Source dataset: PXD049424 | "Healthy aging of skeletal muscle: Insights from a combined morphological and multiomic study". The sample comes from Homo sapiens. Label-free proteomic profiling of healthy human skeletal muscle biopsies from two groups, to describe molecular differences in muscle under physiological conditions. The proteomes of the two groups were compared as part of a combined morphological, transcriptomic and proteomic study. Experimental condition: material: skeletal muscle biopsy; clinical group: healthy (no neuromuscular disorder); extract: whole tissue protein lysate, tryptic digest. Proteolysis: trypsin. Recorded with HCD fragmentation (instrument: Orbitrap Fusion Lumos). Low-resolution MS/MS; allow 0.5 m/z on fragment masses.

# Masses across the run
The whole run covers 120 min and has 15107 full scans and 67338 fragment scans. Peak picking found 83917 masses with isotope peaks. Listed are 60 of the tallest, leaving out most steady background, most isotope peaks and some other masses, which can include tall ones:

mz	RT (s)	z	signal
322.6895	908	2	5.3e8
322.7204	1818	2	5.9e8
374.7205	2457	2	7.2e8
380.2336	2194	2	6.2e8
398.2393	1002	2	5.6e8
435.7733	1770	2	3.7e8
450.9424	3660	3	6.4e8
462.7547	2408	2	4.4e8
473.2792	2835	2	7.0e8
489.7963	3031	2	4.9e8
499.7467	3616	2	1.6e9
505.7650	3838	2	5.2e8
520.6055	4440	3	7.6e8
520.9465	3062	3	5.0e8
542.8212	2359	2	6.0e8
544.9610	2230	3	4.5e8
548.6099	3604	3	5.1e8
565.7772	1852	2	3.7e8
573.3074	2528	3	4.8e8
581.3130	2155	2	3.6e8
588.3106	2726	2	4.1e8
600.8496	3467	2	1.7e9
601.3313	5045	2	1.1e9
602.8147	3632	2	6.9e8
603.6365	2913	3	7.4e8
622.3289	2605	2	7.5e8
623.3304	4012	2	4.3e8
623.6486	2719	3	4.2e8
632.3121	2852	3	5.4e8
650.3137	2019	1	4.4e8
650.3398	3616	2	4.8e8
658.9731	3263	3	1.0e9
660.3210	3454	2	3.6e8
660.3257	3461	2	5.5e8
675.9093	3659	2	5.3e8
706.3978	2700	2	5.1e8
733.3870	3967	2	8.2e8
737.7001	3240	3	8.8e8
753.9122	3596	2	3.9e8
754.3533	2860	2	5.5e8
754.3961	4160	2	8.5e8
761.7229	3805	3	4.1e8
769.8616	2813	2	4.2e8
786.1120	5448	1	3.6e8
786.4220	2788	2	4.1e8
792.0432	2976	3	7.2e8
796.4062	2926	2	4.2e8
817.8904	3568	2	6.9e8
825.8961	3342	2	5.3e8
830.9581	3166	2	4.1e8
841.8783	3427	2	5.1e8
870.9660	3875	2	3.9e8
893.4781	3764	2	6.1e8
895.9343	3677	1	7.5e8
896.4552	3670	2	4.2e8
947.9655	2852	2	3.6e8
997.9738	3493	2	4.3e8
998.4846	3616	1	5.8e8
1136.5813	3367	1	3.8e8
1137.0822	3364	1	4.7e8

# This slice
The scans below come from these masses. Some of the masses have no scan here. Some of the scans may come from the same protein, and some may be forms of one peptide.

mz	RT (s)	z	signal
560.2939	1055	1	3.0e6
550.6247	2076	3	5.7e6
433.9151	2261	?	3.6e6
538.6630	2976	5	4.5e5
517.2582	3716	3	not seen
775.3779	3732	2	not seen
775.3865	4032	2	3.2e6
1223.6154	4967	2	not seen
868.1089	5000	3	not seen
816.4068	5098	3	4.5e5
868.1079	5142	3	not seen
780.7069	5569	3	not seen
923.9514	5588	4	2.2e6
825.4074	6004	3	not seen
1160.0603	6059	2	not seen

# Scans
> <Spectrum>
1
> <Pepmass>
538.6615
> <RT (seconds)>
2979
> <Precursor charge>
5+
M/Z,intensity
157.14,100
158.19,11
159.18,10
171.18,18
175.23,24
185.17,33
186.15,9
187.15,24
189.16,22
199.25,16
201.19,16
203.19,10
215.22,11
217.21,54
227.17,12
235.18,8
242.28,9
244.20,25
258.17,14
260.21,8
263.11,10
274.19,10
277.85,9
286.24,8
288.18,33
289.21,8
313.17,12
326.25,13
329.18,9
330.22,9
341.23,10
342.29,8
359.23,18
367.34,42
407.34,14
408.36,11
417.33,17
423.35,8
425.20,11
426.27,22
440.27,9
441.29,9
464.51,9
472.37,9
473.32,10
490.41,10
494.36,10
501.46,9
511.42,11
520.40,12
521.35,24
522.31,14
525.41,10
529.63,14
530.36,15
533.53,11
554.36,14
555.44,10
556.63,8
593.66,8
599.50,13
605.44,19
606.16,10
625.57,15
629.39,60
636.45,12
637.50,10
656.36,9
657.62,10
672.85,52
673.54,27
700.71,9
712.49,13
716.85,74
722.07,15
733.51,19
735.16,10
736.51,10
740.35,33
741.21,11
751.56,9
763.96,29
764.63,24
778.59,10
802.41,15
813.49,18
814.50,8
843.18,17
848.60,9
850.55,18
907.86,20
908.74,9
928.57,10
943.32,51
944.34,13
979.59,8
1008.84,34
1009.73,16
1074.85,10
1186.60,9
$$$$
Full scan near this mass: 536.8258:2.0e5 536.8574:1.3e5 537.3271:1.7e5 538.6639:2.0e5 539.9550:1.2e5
Best match: AITDAAMMAEELKKEQ(+0.98)DTSAHLER - probable
From: Myosin-1 (MYH1, P12882) (or a close relative)
Fragment annotation:
a2 or y1-18	157.14
y16^3+	629.39
y17^3+	672.85
y16^2+	943.32
y17^2+	1008.84
b2	185.17
y19^3+	740.35
y1	175.23
y7	813.49
y3	417.33
y14^2+	843.18
y5	625.57
y12^2+	722.07
y4	554.36
a3	258.17
y6	712.49
y13^2+	778.59
y8	928.57
b5	472.37
b7-18	656.36
y10	1186.60
y7 M+1	814.50

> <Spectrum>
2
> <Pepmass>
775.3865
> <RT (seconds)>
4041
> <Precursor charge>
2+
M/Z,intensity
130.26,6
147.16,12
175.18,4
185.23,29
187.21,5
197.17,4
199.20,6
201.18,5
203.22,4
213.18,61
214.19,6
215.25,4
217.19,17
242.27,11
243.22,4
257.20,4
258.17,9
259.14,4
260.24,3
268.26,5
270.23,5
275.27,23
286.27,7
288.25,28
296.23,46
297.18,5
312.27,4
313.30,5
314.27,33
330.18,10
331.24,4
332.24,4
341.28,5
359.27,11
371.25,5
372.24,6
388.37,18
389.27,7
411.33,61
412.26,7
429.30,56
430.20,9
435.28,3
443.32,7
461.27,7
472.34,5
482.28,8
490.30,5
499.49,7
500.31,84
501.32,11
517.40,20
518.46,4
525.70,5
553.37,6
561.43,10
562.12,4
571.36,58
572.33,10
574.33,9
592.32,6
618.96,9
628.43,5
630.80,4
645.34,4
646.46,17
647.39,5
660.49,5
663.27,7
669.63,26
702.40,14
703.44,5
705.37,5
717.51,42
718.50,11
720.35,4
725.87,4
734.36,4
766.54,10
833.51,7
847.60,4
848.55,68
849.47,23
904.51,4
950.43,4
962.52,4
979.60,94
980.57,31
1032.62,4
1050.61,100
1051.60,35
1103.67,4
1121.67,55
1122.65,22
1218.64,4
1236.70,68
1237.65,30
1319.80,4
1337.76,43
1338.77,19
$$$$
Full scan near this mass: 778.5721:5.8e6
Best match: (+27.99)-AITDAAMMAEELKK - probable
From: Myosin-1 (MYH1, P12882) (or a close relative)
Fragment annotation:
y9	1050.61
y8	979.60
b5	500.31
y7	848.55
y11	1236.70
b4-18	411.33
b2	213.18
b6	571.36
b4	429.30
y10	1121.67
b3-18	296.23
y12	1337.76
y6	717.51
y9 M+1	1051.60
b3	314.27
y8 M+1	980.57
y11 M+1	1237.65
a2	185.23
y12^2+	669.63
y2	275.27
y7 M+1	849.47
y10 M+1	1122.65
y4	517.40
y12 M+1	1338.77
y3	388.37
y5	646.46
b7	702.40
y1	147.16
b5 M+1	501.32
y6 M+1	718.50
y10^2+	561.43
parent-18^2+	766.54
b6 M+1	572.33
b4 M+1	430.20
y2-17	258.17
y11^2+	618.96
b5-18	482.28
a3	286.27
b8	833.51
y4-18	499.49
y3 M+1	389.27
b6-18	553.37
y1-17	130.26
y8^2+	490.30
b7 M+1	703.44
y5 M+1	647.39
a5	472.34
y5-18	628.43
b9	904.51
y12-18	1319.80
y2-18	257.20
y8-17	962.52
y4 M+1	518.46
y9-18	1032.62
y11-18	1218.64
y10-18	1103.67

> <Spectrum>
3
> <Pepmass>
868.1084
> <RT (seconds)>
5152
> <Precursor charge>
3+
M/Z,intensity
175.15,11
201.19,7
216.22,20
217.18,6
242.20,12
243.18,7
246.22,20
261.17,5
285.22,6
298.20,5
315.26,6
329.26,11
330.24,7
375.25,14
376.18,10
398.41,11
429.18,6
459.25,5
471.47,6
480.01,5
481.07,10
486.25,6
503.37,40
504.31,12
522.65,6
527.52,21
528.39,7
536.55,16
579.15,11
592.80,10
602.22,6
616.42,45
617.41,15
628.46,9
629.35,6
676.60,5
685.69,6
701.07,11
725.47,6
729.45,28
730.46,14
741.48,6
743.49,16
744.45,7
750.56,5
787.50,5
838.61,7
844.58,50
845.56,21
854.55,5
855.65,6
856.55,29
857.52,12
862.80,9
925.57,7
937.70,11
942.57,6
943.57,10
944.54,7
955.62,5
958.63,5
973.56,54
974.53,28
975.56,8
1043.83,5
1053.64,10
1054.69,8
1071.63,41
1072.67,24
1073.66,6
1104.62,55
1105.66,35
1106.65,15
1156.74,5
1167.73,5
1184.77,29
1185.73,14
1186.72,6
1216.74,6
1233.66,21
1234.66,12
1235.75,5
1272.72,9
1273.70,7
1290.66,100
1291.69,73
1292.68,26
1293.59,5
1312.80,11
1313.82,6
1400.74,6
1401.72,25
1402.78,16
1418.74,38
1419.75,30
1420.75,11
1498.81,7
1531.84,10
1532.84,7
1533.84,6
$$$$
Best match: KK(+27.99)LETDISQIQGEMEDIIQEAR - likely or K(+27.99)KLETDISQIQGEMEDIIQEAR - unlikely
The fragments leave the site open.
From: Myosin-1 (MYH1, P12882)
Fragment annotation for the first candidate:
y11	1290.66
y11 M+1	1291.69
y9	1104.62
y8	973.56
y7	844.58
y5	616.42
b9	1071.63
y4	503.37
y12	1418.74
y9 M+1	1105.66
y12 M+1	1419.75
b7	856.55
b10	1184.77
y6	729.45
y8 M+1	974.53
y12-17	1401.72
b9 M+1	1072.67
y7 M+1	845.56
y10	1233.66
b4 or b9-18^2+	527.52
y2	246.22
b9^2+	536.55
y12-17 M+1	1402.78
b6	743.49
y5 M+1	617.41
b10 M+1	1185.73
y6 M+1	730.46
y3	375.25
y4 M+1	504.31
b7 M+1	857.52
y10 M+1	1234.66
y12-18^2+ or b18^3+	701.07
y1	175.15
b11	1312.80
b16^2+	937.70
b3	398.41
y13	1531.84
b8	943.57
b10^2+	592.80
b9-18	1053.64
b5	628.46
b8-18	925.57
b7-18	838.61
b8 M+1	944.54
b13	1498.81
y13 M+1	1532.84
b6 M+1	744.45
y12-18	1400.74
b2	285.22
b12^2+	685.69
b11 M+1	1313.82
b6-18	725.47
y8-18	955.62
a10	1156.74
b10-17	1167.73

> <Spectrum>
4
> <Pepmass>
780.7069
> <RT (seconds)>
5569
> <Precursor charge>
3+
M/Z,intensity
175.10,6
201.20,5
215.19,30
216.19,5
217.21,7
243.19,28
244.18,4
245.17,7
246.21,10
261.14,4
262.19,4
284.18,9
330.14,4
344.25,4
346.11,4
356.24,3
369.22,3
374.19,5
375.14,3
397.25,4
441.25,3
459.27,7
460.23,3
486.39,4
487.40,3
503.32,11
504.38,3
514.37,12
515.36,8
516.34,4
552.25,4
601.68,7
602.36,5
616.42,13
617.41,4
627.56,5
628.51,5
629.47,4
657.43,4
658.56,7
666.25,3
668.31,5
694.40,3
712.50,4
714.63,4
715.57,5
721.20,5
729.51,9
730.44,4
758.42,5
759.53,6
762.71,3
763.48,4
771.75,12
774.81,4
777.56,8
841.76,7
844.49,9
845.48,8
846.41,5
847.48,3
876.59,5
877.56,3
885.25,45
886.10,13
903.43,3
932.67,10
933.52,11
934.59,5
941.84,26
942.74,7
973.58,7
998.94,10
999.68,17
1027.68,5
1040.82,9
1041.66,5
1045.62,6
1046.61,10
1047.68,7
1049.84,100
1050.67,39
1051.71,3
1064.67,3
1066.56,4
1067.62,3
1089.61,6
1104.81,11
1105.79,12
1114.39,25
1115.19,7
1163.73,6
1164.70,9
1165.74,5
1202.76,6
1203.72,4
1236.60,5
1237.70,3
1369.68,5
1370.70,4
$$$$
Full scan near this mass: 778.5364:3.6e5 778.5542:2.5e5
Best match: LETDISQIQGEMEDIIQEAR + a sodium ion in place of a proton (+21.982 Da) (site open) - probable
From: Myosin-1 (MYH1, P12882)
Fragment annotation:
y18^2+	1049.84
y15^2+	885.25
a2	215.19
b2	243.19
y16^2+	941.84
y19^2+	1114.39
y5	616.42
y4	503.32
y16-18^2+	932.67
y17^2+	998.94
y2	246.21
y6	729.51
y7	844.49
y13^2+	777.56
y8	973.58
b4	459.27
y1	175.10
y10^2+	628.51
b11	1236.60
y5 M+1	617.41
b3	344.25
y6 M+1	730.44
y4 M+1	504.38
b4-18	441.25
b11 M+1	1237.70

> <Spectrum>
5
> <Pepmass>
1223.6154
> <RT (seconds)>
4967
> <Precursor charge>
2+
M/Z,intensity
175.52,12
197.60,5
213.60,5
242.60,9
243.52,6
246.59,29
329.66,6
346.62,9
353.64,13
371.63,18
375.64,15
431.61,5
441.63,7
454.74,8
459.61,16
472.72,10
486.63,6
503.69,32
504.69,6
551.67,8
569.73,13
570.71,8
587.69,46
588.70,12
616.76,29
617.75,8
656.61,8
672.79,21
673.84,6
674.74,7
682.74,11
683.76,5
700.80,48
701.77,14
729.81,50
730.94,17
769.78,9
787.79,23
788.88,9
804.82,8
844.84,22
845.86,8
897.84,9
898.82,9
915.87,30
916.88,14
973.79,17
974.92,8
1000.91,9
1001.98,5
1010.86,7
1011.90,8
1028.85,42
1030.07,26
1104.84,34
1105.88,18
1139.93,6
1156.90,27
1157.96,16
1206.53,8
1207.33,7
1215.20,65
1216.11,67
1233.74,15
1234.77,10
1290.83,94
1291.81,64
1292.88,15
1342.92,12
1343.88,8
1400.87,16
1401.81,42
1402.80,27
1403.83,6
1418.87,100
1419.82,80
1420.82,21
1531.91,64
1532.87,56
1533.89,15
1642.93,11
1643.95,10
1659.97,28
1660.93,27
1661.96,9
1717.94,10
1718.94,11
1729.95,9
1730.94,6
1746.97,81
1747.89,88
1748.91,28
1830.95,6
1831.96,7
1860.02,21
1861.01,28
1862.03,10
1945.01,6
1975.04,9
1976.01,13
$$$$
Relative to scan 4, the neutral mass is about 106.12 Da heavier. Shared peaks include that scan's y1, y2, y4, y5, y6, y7 and y8. Shifted by that mass: scan 4's b11 to 1342.92 (b12 here).
Best match: KLETDISQIQGEMEDIIQEAR - confident
From: Myosin-1 (MYH1, P12882)
Fragment annotation:
y12	1418.87
y11	1290.83
y15 M+1	1747.89
y15	1746.97
y12 M+1	1419.82
y11 M+1	1291.81
y13	1531.91
y13 M+1	1532.87
y6	729.81
b6	700.80
b5	587.69
b9	1028.85
y9	1104.84
y4	503.69
b8	915.87
y5	616.76
y2	246.59
y16 M+1	1861.01
y14	1659.97
y14 M+1	1660.93
b10	1156.90
b7	787.79
y7	844.84
y16	1860.02
y9 M+1	1105.88
b3	371.63
y6 M+1	730.94
y8	973.79
b10 M+1	1157.96
y12-18	1400.87
y10	1233.74
y3	375.64
b8 M+1	916.88
b6 M+1	701.77
y17 M+1	1976.01
b3-18	353.64
b5-18	569.73
b5 M+1	588.70
y1	175.52
b12	1342.92
b15 M+1	1718.94
b6-18	682.74
y10 M+1	1234.77
b15	1717.94
b4	472.72
a9	1000.91
b7 M+1	788.88
b8-18	897.84
b2	242.60
b7-18	769.78
y17	1975.04
y7 M+1	845.86
y8 M+1	974.92
b12 M+1	1343.88
b4-18	454.74
b9-17	1011.90
b9-18	1010.86
b16 M+1	1831.96
b10-17	1139.93
y4-17	486.63
y4 M+1	504.69
b16	1830.95

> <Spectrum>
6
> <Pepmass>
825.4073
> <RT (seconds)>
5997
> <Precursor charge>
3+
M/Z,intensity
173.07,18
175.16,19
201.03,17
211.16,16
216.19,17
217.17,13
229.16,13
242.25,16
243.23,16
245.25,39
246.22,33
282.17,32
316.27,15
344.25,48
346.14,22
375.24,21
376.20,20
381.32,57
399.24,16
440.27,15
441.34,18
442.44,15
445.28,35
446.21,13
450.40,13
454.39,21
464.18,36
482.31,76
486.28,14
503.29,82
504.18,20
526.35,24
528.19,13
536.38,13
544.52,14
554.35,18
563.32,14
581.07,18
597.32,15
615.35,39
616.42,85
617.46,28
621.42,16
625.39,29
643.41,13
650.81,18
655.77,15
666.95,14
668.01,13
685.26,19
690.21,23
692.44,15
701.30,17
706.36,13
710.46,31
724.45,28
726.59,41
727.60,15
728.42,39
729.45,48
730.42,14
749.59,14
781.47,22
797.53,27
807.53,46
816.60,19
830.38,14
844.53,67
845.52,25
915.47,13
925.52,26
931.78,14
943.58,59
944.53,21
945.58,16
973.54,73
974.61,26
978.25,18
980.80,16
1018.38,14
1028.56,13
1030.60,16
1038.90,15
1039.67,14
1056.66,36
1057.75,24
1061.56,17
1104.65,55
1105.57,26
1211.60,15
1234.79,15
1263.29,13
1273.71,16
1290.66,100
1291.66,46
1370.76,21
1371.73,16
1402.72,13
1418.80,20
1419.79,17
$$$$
Relative to scan 5, the neutral mass is about 27.98 Da heavier. Recurring here: that scan's y4, y5, y6, y7, y8, y9, y11 and y12. Moved by the same mass: that scan's b3 to 399.24, b5 to 615.35, b6 to 728.42, b8 to 943.58, b9 to 1056.66.
Best match: (+27.99)-KLETDISQIQGEMEDIIQEAR - likely or K(+27.99)LETDISQIQGEMEDIIQEAR - unlikely
The fragments leave the site open.
From: Myosin-1 (MYH1, P12882), if the peptide is right
Fragment annotation for the first candidate:
y11	1290.66
y5	616.42
y4	503.29
b4-18	482.31
y8	973.54
y7	844.53
b8	943.58
y9	1104.65
y6	729.45
y11 M+1	1291.66
b5	615.35
b6	728.42
b9	1056.66
y2	246.22
y8 M+1	974.61
b8-18	925.52
y9 M+1	1105.57
y7 M+1	845.52
b9 M+1	1057.75
b12	1370.76
b8 M+1	944.53
y3	375.24
y12	1418.80
y4 M+1	504.18
y1	175.16
y12 M+1	1419.79
b12 M+1	1371.73
a2	242.25
b3	399.24
b11^2+	621.42
y18^2+	1038.90
b5-18	597.32
y4-17	486.28
y14^2+	830.38
y6 M+1	730.42
y2-17	229.16

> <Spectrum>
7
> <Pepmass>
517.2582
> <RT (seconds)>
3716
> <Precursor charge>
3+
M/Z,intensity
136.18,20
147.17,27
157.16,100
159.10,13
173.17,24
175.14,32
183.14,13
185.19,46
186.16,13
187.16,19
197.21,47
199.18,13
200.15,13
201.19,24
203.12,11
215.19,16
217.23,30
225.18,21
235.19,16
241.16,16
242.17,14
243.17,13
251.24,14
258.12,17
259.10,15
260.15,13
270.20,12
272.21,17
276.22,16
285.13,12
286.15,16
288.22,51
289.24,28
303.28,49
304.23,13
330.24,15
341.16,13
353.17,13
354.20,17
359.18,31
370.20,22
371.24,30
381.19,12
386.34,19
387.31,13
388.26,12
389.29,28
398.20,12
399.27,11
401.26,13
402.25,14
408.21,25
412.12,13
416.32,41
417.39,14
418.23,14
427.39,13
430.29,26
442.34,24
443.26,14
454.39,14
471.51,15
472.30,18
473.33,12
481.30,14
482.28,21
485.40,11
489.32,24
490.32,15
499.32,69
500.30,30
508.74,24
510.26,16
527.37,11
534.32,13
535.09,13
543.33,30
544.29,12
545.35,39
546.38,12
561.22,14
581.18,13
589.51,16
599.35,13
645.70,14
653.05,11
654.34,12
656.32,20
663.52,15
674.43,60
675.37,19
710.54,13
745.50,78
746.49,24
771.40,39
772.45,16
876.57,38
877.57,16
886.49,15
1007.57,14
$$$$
Best match: AITDAAMMAEELK(+27.99)K - probable
From: Myosin-1 (MYH1, P12882) (or a close relative)
Fragment annotation:
a2	157.16
y6	745.50
y5	674.43
y2	303.28
b2	185.19
y3	416.32
y4	545.35
y7	876.57
b6	543.33
y1	147.17
y6 M+1	746.49
y5 M+1	675.37
b5	472.30
y7 M+1	877.57
y8	1007.57
y3 M+1	417.39
b4	401.26
y4 M+1	546.38
b6 M+1	544.29
y4-18	527.37

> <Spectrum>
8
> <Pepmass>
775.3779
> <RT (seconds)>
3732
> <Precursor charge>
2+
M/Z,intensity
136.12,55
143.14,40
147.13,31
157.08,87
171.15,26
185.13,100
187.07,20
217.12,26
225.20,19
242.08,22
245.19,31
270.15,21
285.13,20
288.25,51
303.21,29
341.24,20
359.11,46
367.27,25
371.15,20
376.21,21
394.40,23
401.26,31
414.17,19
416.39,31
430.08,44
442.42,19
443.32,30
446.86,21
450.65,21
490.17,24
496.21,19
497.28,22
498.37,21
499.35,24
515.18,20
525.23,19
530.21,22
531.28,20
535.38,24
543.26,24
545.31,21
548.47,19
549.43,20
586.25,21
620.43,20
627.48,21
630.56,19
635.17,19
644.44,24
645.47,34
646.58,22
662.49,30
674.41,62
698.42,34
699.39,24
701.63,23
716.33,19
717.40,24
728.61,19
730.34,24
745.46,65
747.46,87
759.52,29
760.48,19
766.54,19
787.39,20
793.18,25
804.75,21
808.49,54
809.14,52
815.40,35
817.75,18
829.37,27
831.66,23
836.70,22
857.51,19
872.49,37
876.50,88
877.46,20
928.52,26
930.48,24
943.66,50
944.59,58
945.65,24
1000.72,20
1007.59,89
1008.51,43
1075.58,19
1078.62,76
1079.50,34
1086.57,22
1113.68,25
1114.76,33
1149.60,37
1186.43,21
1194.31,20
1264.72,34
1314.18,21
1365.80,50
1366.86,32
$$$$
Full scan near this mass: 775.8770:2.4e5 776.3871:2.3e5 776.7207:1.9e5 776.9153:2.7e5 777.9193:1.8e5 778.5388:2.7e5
The same neutral mass as scan 7, at another charge and at about the same time. Shared peaks include scan 7's b6, y1, y2, y3, y4, y6, y7 and y8.
Best match: AITDAAMMAEELK(+27.99)K - probable
From: Myosin-1 (MYH1, P12882) (or a close relative)
Fragment annotation:
b2	185.13
y8	1007.59
y7	876.50
a2	157.08
y9	1078.62
y6	745.46
y5 or b7	674.41
y12	1365.80
y8 M+1	1008.51
y10	1149.60
y9 M+1	1079.50
y11	1264.72
y12 M+1	1366.86
y1	147.13
b4	401.26
y3	416.39
y2	303.21
b6	543.26
y4	545.31
y7 M+1	877.46
b8-18	787.39
parent-18^2+	766.54

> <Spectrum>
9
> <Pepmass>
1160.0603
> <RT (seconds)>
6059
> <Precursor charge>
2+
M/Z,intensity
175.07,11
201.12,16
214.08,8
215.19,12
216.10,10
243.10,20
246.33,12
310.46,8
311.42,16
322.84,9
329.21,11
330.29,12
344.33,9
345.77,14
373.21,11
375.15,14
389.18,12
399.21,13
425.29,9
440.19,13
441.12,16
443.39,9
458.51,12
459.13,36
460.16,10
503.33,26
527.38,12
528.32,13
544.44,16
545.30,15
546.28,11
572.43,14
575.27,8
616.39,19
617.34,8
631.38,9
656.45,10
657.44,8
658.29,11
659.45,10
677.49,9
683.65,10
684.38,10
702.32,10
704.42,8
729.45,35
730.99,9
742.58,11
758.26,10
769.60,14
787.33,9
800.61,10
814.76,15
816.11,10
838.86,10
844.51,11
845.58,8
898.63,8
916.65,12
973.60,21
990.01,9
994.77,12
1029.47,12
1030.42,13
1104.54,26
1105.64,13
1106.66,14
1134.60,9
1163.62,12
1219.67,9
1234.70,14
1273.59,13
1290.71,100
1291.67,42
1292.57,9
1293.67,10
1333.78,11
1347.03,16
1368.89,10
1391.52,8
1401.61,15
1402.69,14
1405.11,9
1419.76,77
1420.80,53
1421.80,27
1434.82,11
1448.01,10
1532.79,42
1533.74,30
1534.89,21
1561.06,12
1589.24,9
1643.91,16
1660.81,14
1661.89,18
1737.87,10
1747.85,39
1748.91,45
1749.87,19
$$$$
Relative to scan 4, the neutral mass is about 20.99 Da lighter. The peaks in common include scan 4's b4, y1, y2, y4, y5, y6, y7 and y8.
Best match: LETDISQIQ(+0.98)GEMEDIIQEAR - probable
From: Myosin-1 (MYH1, P12882)
Fragment annotation:
y11	1290.71
y12	1419.76
y12 M+1	1420.80
y15 M+1	1748.91
y13	1532.79
y11 M+1	1291.67
y15	1747.85
b4	459.13
y6	729.45
y13 M+1	1533.74
y4	503.33
y9	1104.54
y8	973.60
b2	243.10
y5	616.39
y14 M+1	1661.89
a5	544.44
b4-18	441.12
y14	1660.81
y3	375.15
b5	572.43
y9 M+1	1105.64
y11-17	1273.59
a2	215.19
b9	1029.47
y2	246.33
y7	844.51
y1	175.07
b4 M+1	460.16
a6	631.38
b3	344.33
b7	787.33
y5 M+1	617.34

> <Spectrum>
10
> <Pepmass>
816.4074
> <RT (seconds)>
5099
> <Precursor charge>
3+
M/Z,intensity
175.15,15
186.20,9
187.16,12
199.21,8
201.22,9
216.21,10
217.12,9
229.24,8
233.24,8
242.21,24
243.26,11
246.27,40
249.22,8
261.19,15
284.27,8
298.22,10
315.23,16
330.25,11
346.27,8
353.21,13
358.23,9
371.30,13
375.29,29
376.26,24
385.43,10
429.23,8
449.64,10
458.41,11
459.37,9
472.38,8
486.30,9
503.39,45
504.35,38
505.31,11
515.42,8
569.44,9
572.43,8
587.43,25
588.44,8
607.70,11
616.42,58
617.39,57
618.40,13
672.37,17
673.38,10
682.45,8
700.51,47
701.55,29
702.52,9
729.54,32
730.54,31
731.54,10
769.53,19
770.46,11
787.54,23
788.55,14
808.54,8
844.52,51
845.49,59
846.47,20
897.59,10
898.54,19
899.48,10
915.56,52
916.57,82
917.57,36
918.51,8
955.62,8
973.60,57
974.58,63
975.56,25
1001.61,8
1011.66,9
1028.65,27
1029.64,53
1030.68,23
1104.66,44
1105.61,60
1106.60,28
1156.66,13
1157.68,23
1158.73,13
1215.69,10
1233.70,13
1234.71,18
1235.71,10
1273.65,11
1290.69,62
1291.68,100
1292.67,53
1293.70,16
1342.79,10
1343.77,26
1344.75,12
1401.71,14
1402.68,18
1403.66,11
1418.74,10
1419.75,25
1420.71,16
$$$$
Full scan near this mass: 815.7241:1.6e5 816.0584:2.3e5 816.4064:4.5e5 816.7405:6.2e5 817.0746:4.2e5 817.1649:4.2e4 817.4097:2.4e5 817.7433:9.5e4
Best match: KLETDISQIQ(+0.98)GEMEDIIQEAR - possible or KLETDISQ(+0.98)IQGEMEDIIQEAR - possible or KLETDISQIQGEMEDIIQEAR via the M+1 peak - unlikely
From: Myosin-1 (MYH1, P12882)
Fragment annotation for the first candidate:
b16^2+	916.57
y11	1290.69
y5	616.42
y8	973.60
b8	915.56
y7	844.52
b6	700.51
y4	503.39
y9	1104.66
y2	246.27
y6	729.54
y3	375.29
b9	1028.65
b12	1343.77
b5	587.43
y12	1419.75
b2	242.21
b7	787.54
b10	1157.68
b7-18	769.53
b8-17	898.54
y12-17	1402.68
b12^2+	672.37
y12 M+1	1420.71
y1	175.15
b7 M+1	788.55
y10	1233.70
b10 M+1	1158.73
b3	371.30
b12 M+1	1344.75
b8^2+	458.41
y12-17 M+1	1403.66
y11-17	1273.65
b8-18	897.59
y10-18	1215.69
b8-17 M+1	899.48
b3^2+	186.20
y4-17	486.30
y3-17	358.23
b9-17	1011.66
y2-17	229.24
y8-18	955.62
b6-18	682.45
b5 M+1	588.44
b4	472.38

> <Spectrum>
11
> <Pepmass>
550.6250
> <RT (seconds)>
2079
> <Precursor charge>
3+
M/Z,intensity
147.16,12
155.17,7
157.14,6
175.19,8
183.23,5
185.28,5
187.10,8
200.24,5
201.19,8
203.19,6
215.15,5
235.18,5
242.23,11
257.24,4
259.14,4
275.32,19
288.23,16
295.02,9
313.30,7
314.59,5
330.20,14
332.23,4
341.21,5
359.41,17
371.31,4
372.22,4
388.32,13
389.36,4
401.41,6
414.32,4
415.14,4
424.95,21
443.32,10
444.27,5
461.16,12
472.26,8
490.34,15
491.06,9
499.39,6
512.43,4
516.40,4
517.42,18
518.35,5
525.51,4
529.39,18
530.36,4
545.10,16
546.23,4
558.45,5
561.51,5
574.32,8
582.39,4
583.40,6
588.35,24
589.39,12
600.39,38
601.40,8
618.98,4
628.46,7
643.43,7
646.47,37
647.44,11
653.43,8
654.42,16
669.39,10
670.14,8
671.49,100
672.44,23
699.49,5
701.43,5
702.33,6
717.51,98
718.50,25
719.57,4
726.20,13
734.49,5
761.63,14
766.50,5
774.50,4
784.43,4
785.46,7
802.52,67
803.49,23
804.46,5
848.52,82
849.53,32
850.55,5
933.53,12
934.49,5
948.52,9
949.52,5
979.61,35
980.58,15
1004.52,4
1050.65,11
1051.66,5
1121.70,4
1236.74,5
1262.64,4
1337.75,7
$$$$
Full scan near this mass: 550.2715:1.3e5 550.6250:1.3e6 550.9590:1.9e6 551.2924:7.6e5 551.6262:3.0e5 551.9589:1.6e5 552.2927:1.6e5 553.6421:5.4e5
Relative to scan 2, the neutral mass is about 100.09 Da heavier. Recurring here: scan 2's y8^2+, y9, y10, y10^2+, y11, y11^2+, y12 and y12^2+. Moved by the same mass: scan 2's b2 to 313.30 (b3 here), b3 to 414.32 (b4 here), b4 to 529.39 (b5 here), b5 to 600.39 (b6 here), b6 to 671.49 (b7 here).
Best match: KAITDAAMMAEELKK - confident
From: Myosin-1 (MYH1, P12882) (or a close relative)
Fragment annotation:
b7	671.49
y6	717.51
y7	848.52
b8	802.52
b6	600.39
y5	646.47
y8	979.61
y7 M+1	849.53
y6 M+1	718.50
b8 M+1	803.49
b7 M+1	672.44
y7^2+	424.95
y2	275.32
y4	517.42
b5	529.39
y6^2+	359.41
parent-18^3+	545.10
b7-17	654.42
y8^2+	490.34
y8 M+1	980.58
y14^2+	761.63
y3	388.32
y13^2+	726.20
y1	147.16
b9	933.53
y5 M+1	647.44
y9	1050.65
y12^2+	669.39
b7-18	653.43
b6 M+1	601.40
y5-18	628.46
b3	313.30
b8-17	785.46
y12	1337.75
b6-17	583.40
y4-18	499.39
b9 M+1	934.49
y4 M+1	518.35
b2	200.24
y6-18	699.49
b2-17	183.23
y10^2+	561.51
y11	1236.74
y9 M+1	1051.66
y10	1121.70
y11^2+	618.98
y2-18	257.24
b10	1004.52
b5-17	512.43
y3 M+1	389.36
y3-17	371.31
b12	1262.64
b4	414.32
b6-18	582.39
b5 M+1	530.36

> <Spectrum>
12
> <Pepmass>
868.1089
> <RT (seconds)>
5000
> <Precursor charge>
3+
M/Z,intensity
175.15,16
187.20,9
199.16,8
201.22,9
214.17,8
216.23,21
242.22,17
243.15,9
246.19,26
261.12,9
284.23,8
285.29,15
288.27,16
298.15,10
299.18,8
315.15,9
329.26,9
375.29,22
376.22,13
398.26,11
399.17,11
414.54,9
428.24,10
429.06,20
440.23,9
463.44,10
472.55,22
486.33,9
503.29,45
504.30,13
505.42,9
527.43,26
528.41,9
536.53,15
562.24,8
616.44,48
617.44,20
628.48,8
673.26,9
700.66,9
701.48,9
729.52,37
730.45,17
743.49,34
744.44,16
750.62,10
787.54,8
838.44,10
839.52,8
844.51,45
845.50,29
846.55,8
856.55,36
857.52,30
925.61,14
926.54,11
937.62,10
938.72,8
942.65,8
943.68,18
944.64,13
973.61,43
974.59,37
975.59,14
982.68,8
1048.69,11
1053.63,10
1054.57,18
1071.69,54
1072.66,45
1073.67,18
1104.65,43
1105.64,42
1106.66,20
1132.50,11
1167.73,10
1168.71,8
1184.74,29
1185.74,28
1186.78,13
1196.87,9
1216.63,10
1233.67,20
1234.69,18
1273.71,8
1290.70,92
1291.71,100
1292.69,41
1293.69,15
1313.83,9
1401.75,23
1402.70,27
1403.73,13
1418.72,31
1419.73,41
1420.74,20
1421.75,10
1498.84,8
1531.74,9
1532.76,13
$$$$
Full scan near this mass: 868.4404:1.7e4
Compared with scan 5, the neutral mass is about 156.09 Da heavier. The peaks in common include scan 5's y6, y7, y8, y9, y10, y11, y12 and y13. Moved by the same mass: that scan's b3 to 527.43 (b4 here), b4 to 628.48 (b5 here), b5 to 743.49 (b6 here), b6 to 856.55 (b7 here), b7 to 943.68 (b8 here).
Best match: KK(+27.99)LETDISQIQGEMEDIIQEAR - possible or K(+27.99)KLETDISQIQGEMEDIIQEAR - unlikely or (+27.99)-KKLETDISQIQGEMEDIIQEAR - unlikely
The fragments leave the site open.
From: Myosin-1 (MYH1, P12882)
Fragment annotation for the first candidate:
y11	1290.70
b9	1071.69
y5	616.44
y7	844.51
b9 M+1	1072.66
y4	503.29
y9	1104.65
y8	973.61
y6	729.52
b7	856.55
b6	743.49
y12	1418.72
y7 M+1	845.50
b10	1184.74
y2	246.19
b4	527.43
y12-17	1401.75
y3	375.29
b8^2+	472.55
b7^2+	429.06
y10	1233.67
y5 M+1	617.44
b8	943.68
y10 M+1	1234.69
y6 M+1	730.45
b6 M+1	744.44
y1	175.15
b2	285.29
b9^2+	536.53
b8-18	925.61
b8 M+1	944.64
y4 M+1	504.30
b9-18	1053.63
b10-17	1167.73
y10-17	1216.63
b16^2+	937.62
y4-17	486.33
y13	1531.74
b4 M+1	528.41
b5	628.48
b13	1498.84
b10-17 M+1	1168.71

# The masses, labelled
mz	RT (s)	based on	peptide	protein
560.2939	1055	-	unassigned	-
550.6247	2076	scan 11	KAITDAAMMAEELKK	MYH1 (or a close relative)
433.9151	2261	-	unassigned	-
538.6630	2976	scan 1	AITDAAMMAEELKKEQ(+0.98)DTSAHLER	MYH1 (or a close relative)
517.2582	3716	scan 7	AITDAAMMAEELK(+27.99)K	MYH1 (or a close relative)
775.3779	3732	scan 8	AITDAAMMAEELK(+27.99)K	MYH1 (or a close relative)
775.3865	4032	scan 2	(+27.99)-AITDAAMMAEELKK	MYH1 (or a close relative)
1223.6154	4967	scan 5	KLETDISQIQGEMEDIIQEAR	MYH1
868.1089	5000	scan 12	KK(+27.99)LETDISQIQGEMEDIIQEAR (site uncertain)	MYH1
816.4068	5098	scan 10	KLETDISQIQ(+0.98)GEMEDIIQEAR (modification uncertain)	MYH1
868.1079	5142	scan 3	KK(+27.99)LETDISQIQGEMEDIIQEAR (site uncertain)	MYH1
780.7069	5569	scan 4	LETDISQIQGEMEDIIQEAR, carrying a sodium ion in place of a proton (+21.982 Da) at an undetermined site	MYH1
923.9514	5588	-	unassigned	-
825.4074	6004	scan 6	(+27.99)-KLETDISQIQGEMEDIIQEAR (uncertain)	MYH1, if the peptide is right
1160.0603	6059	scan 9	LETDISQIQ(+0.98)GEMEDIIQEAR	MYH1

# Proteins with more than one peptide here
- Scans 1, 2, 3, 4, 5, 7, 8, 9, 10, 11 and 12: 6 peptides of Myosin-1 (MYH1, P12882). These scans cover residues 1732-1753 and 1761-1785 of its 1939 residues. 3 of the peptides could also come from a close relative. Scan 6 may belong here too.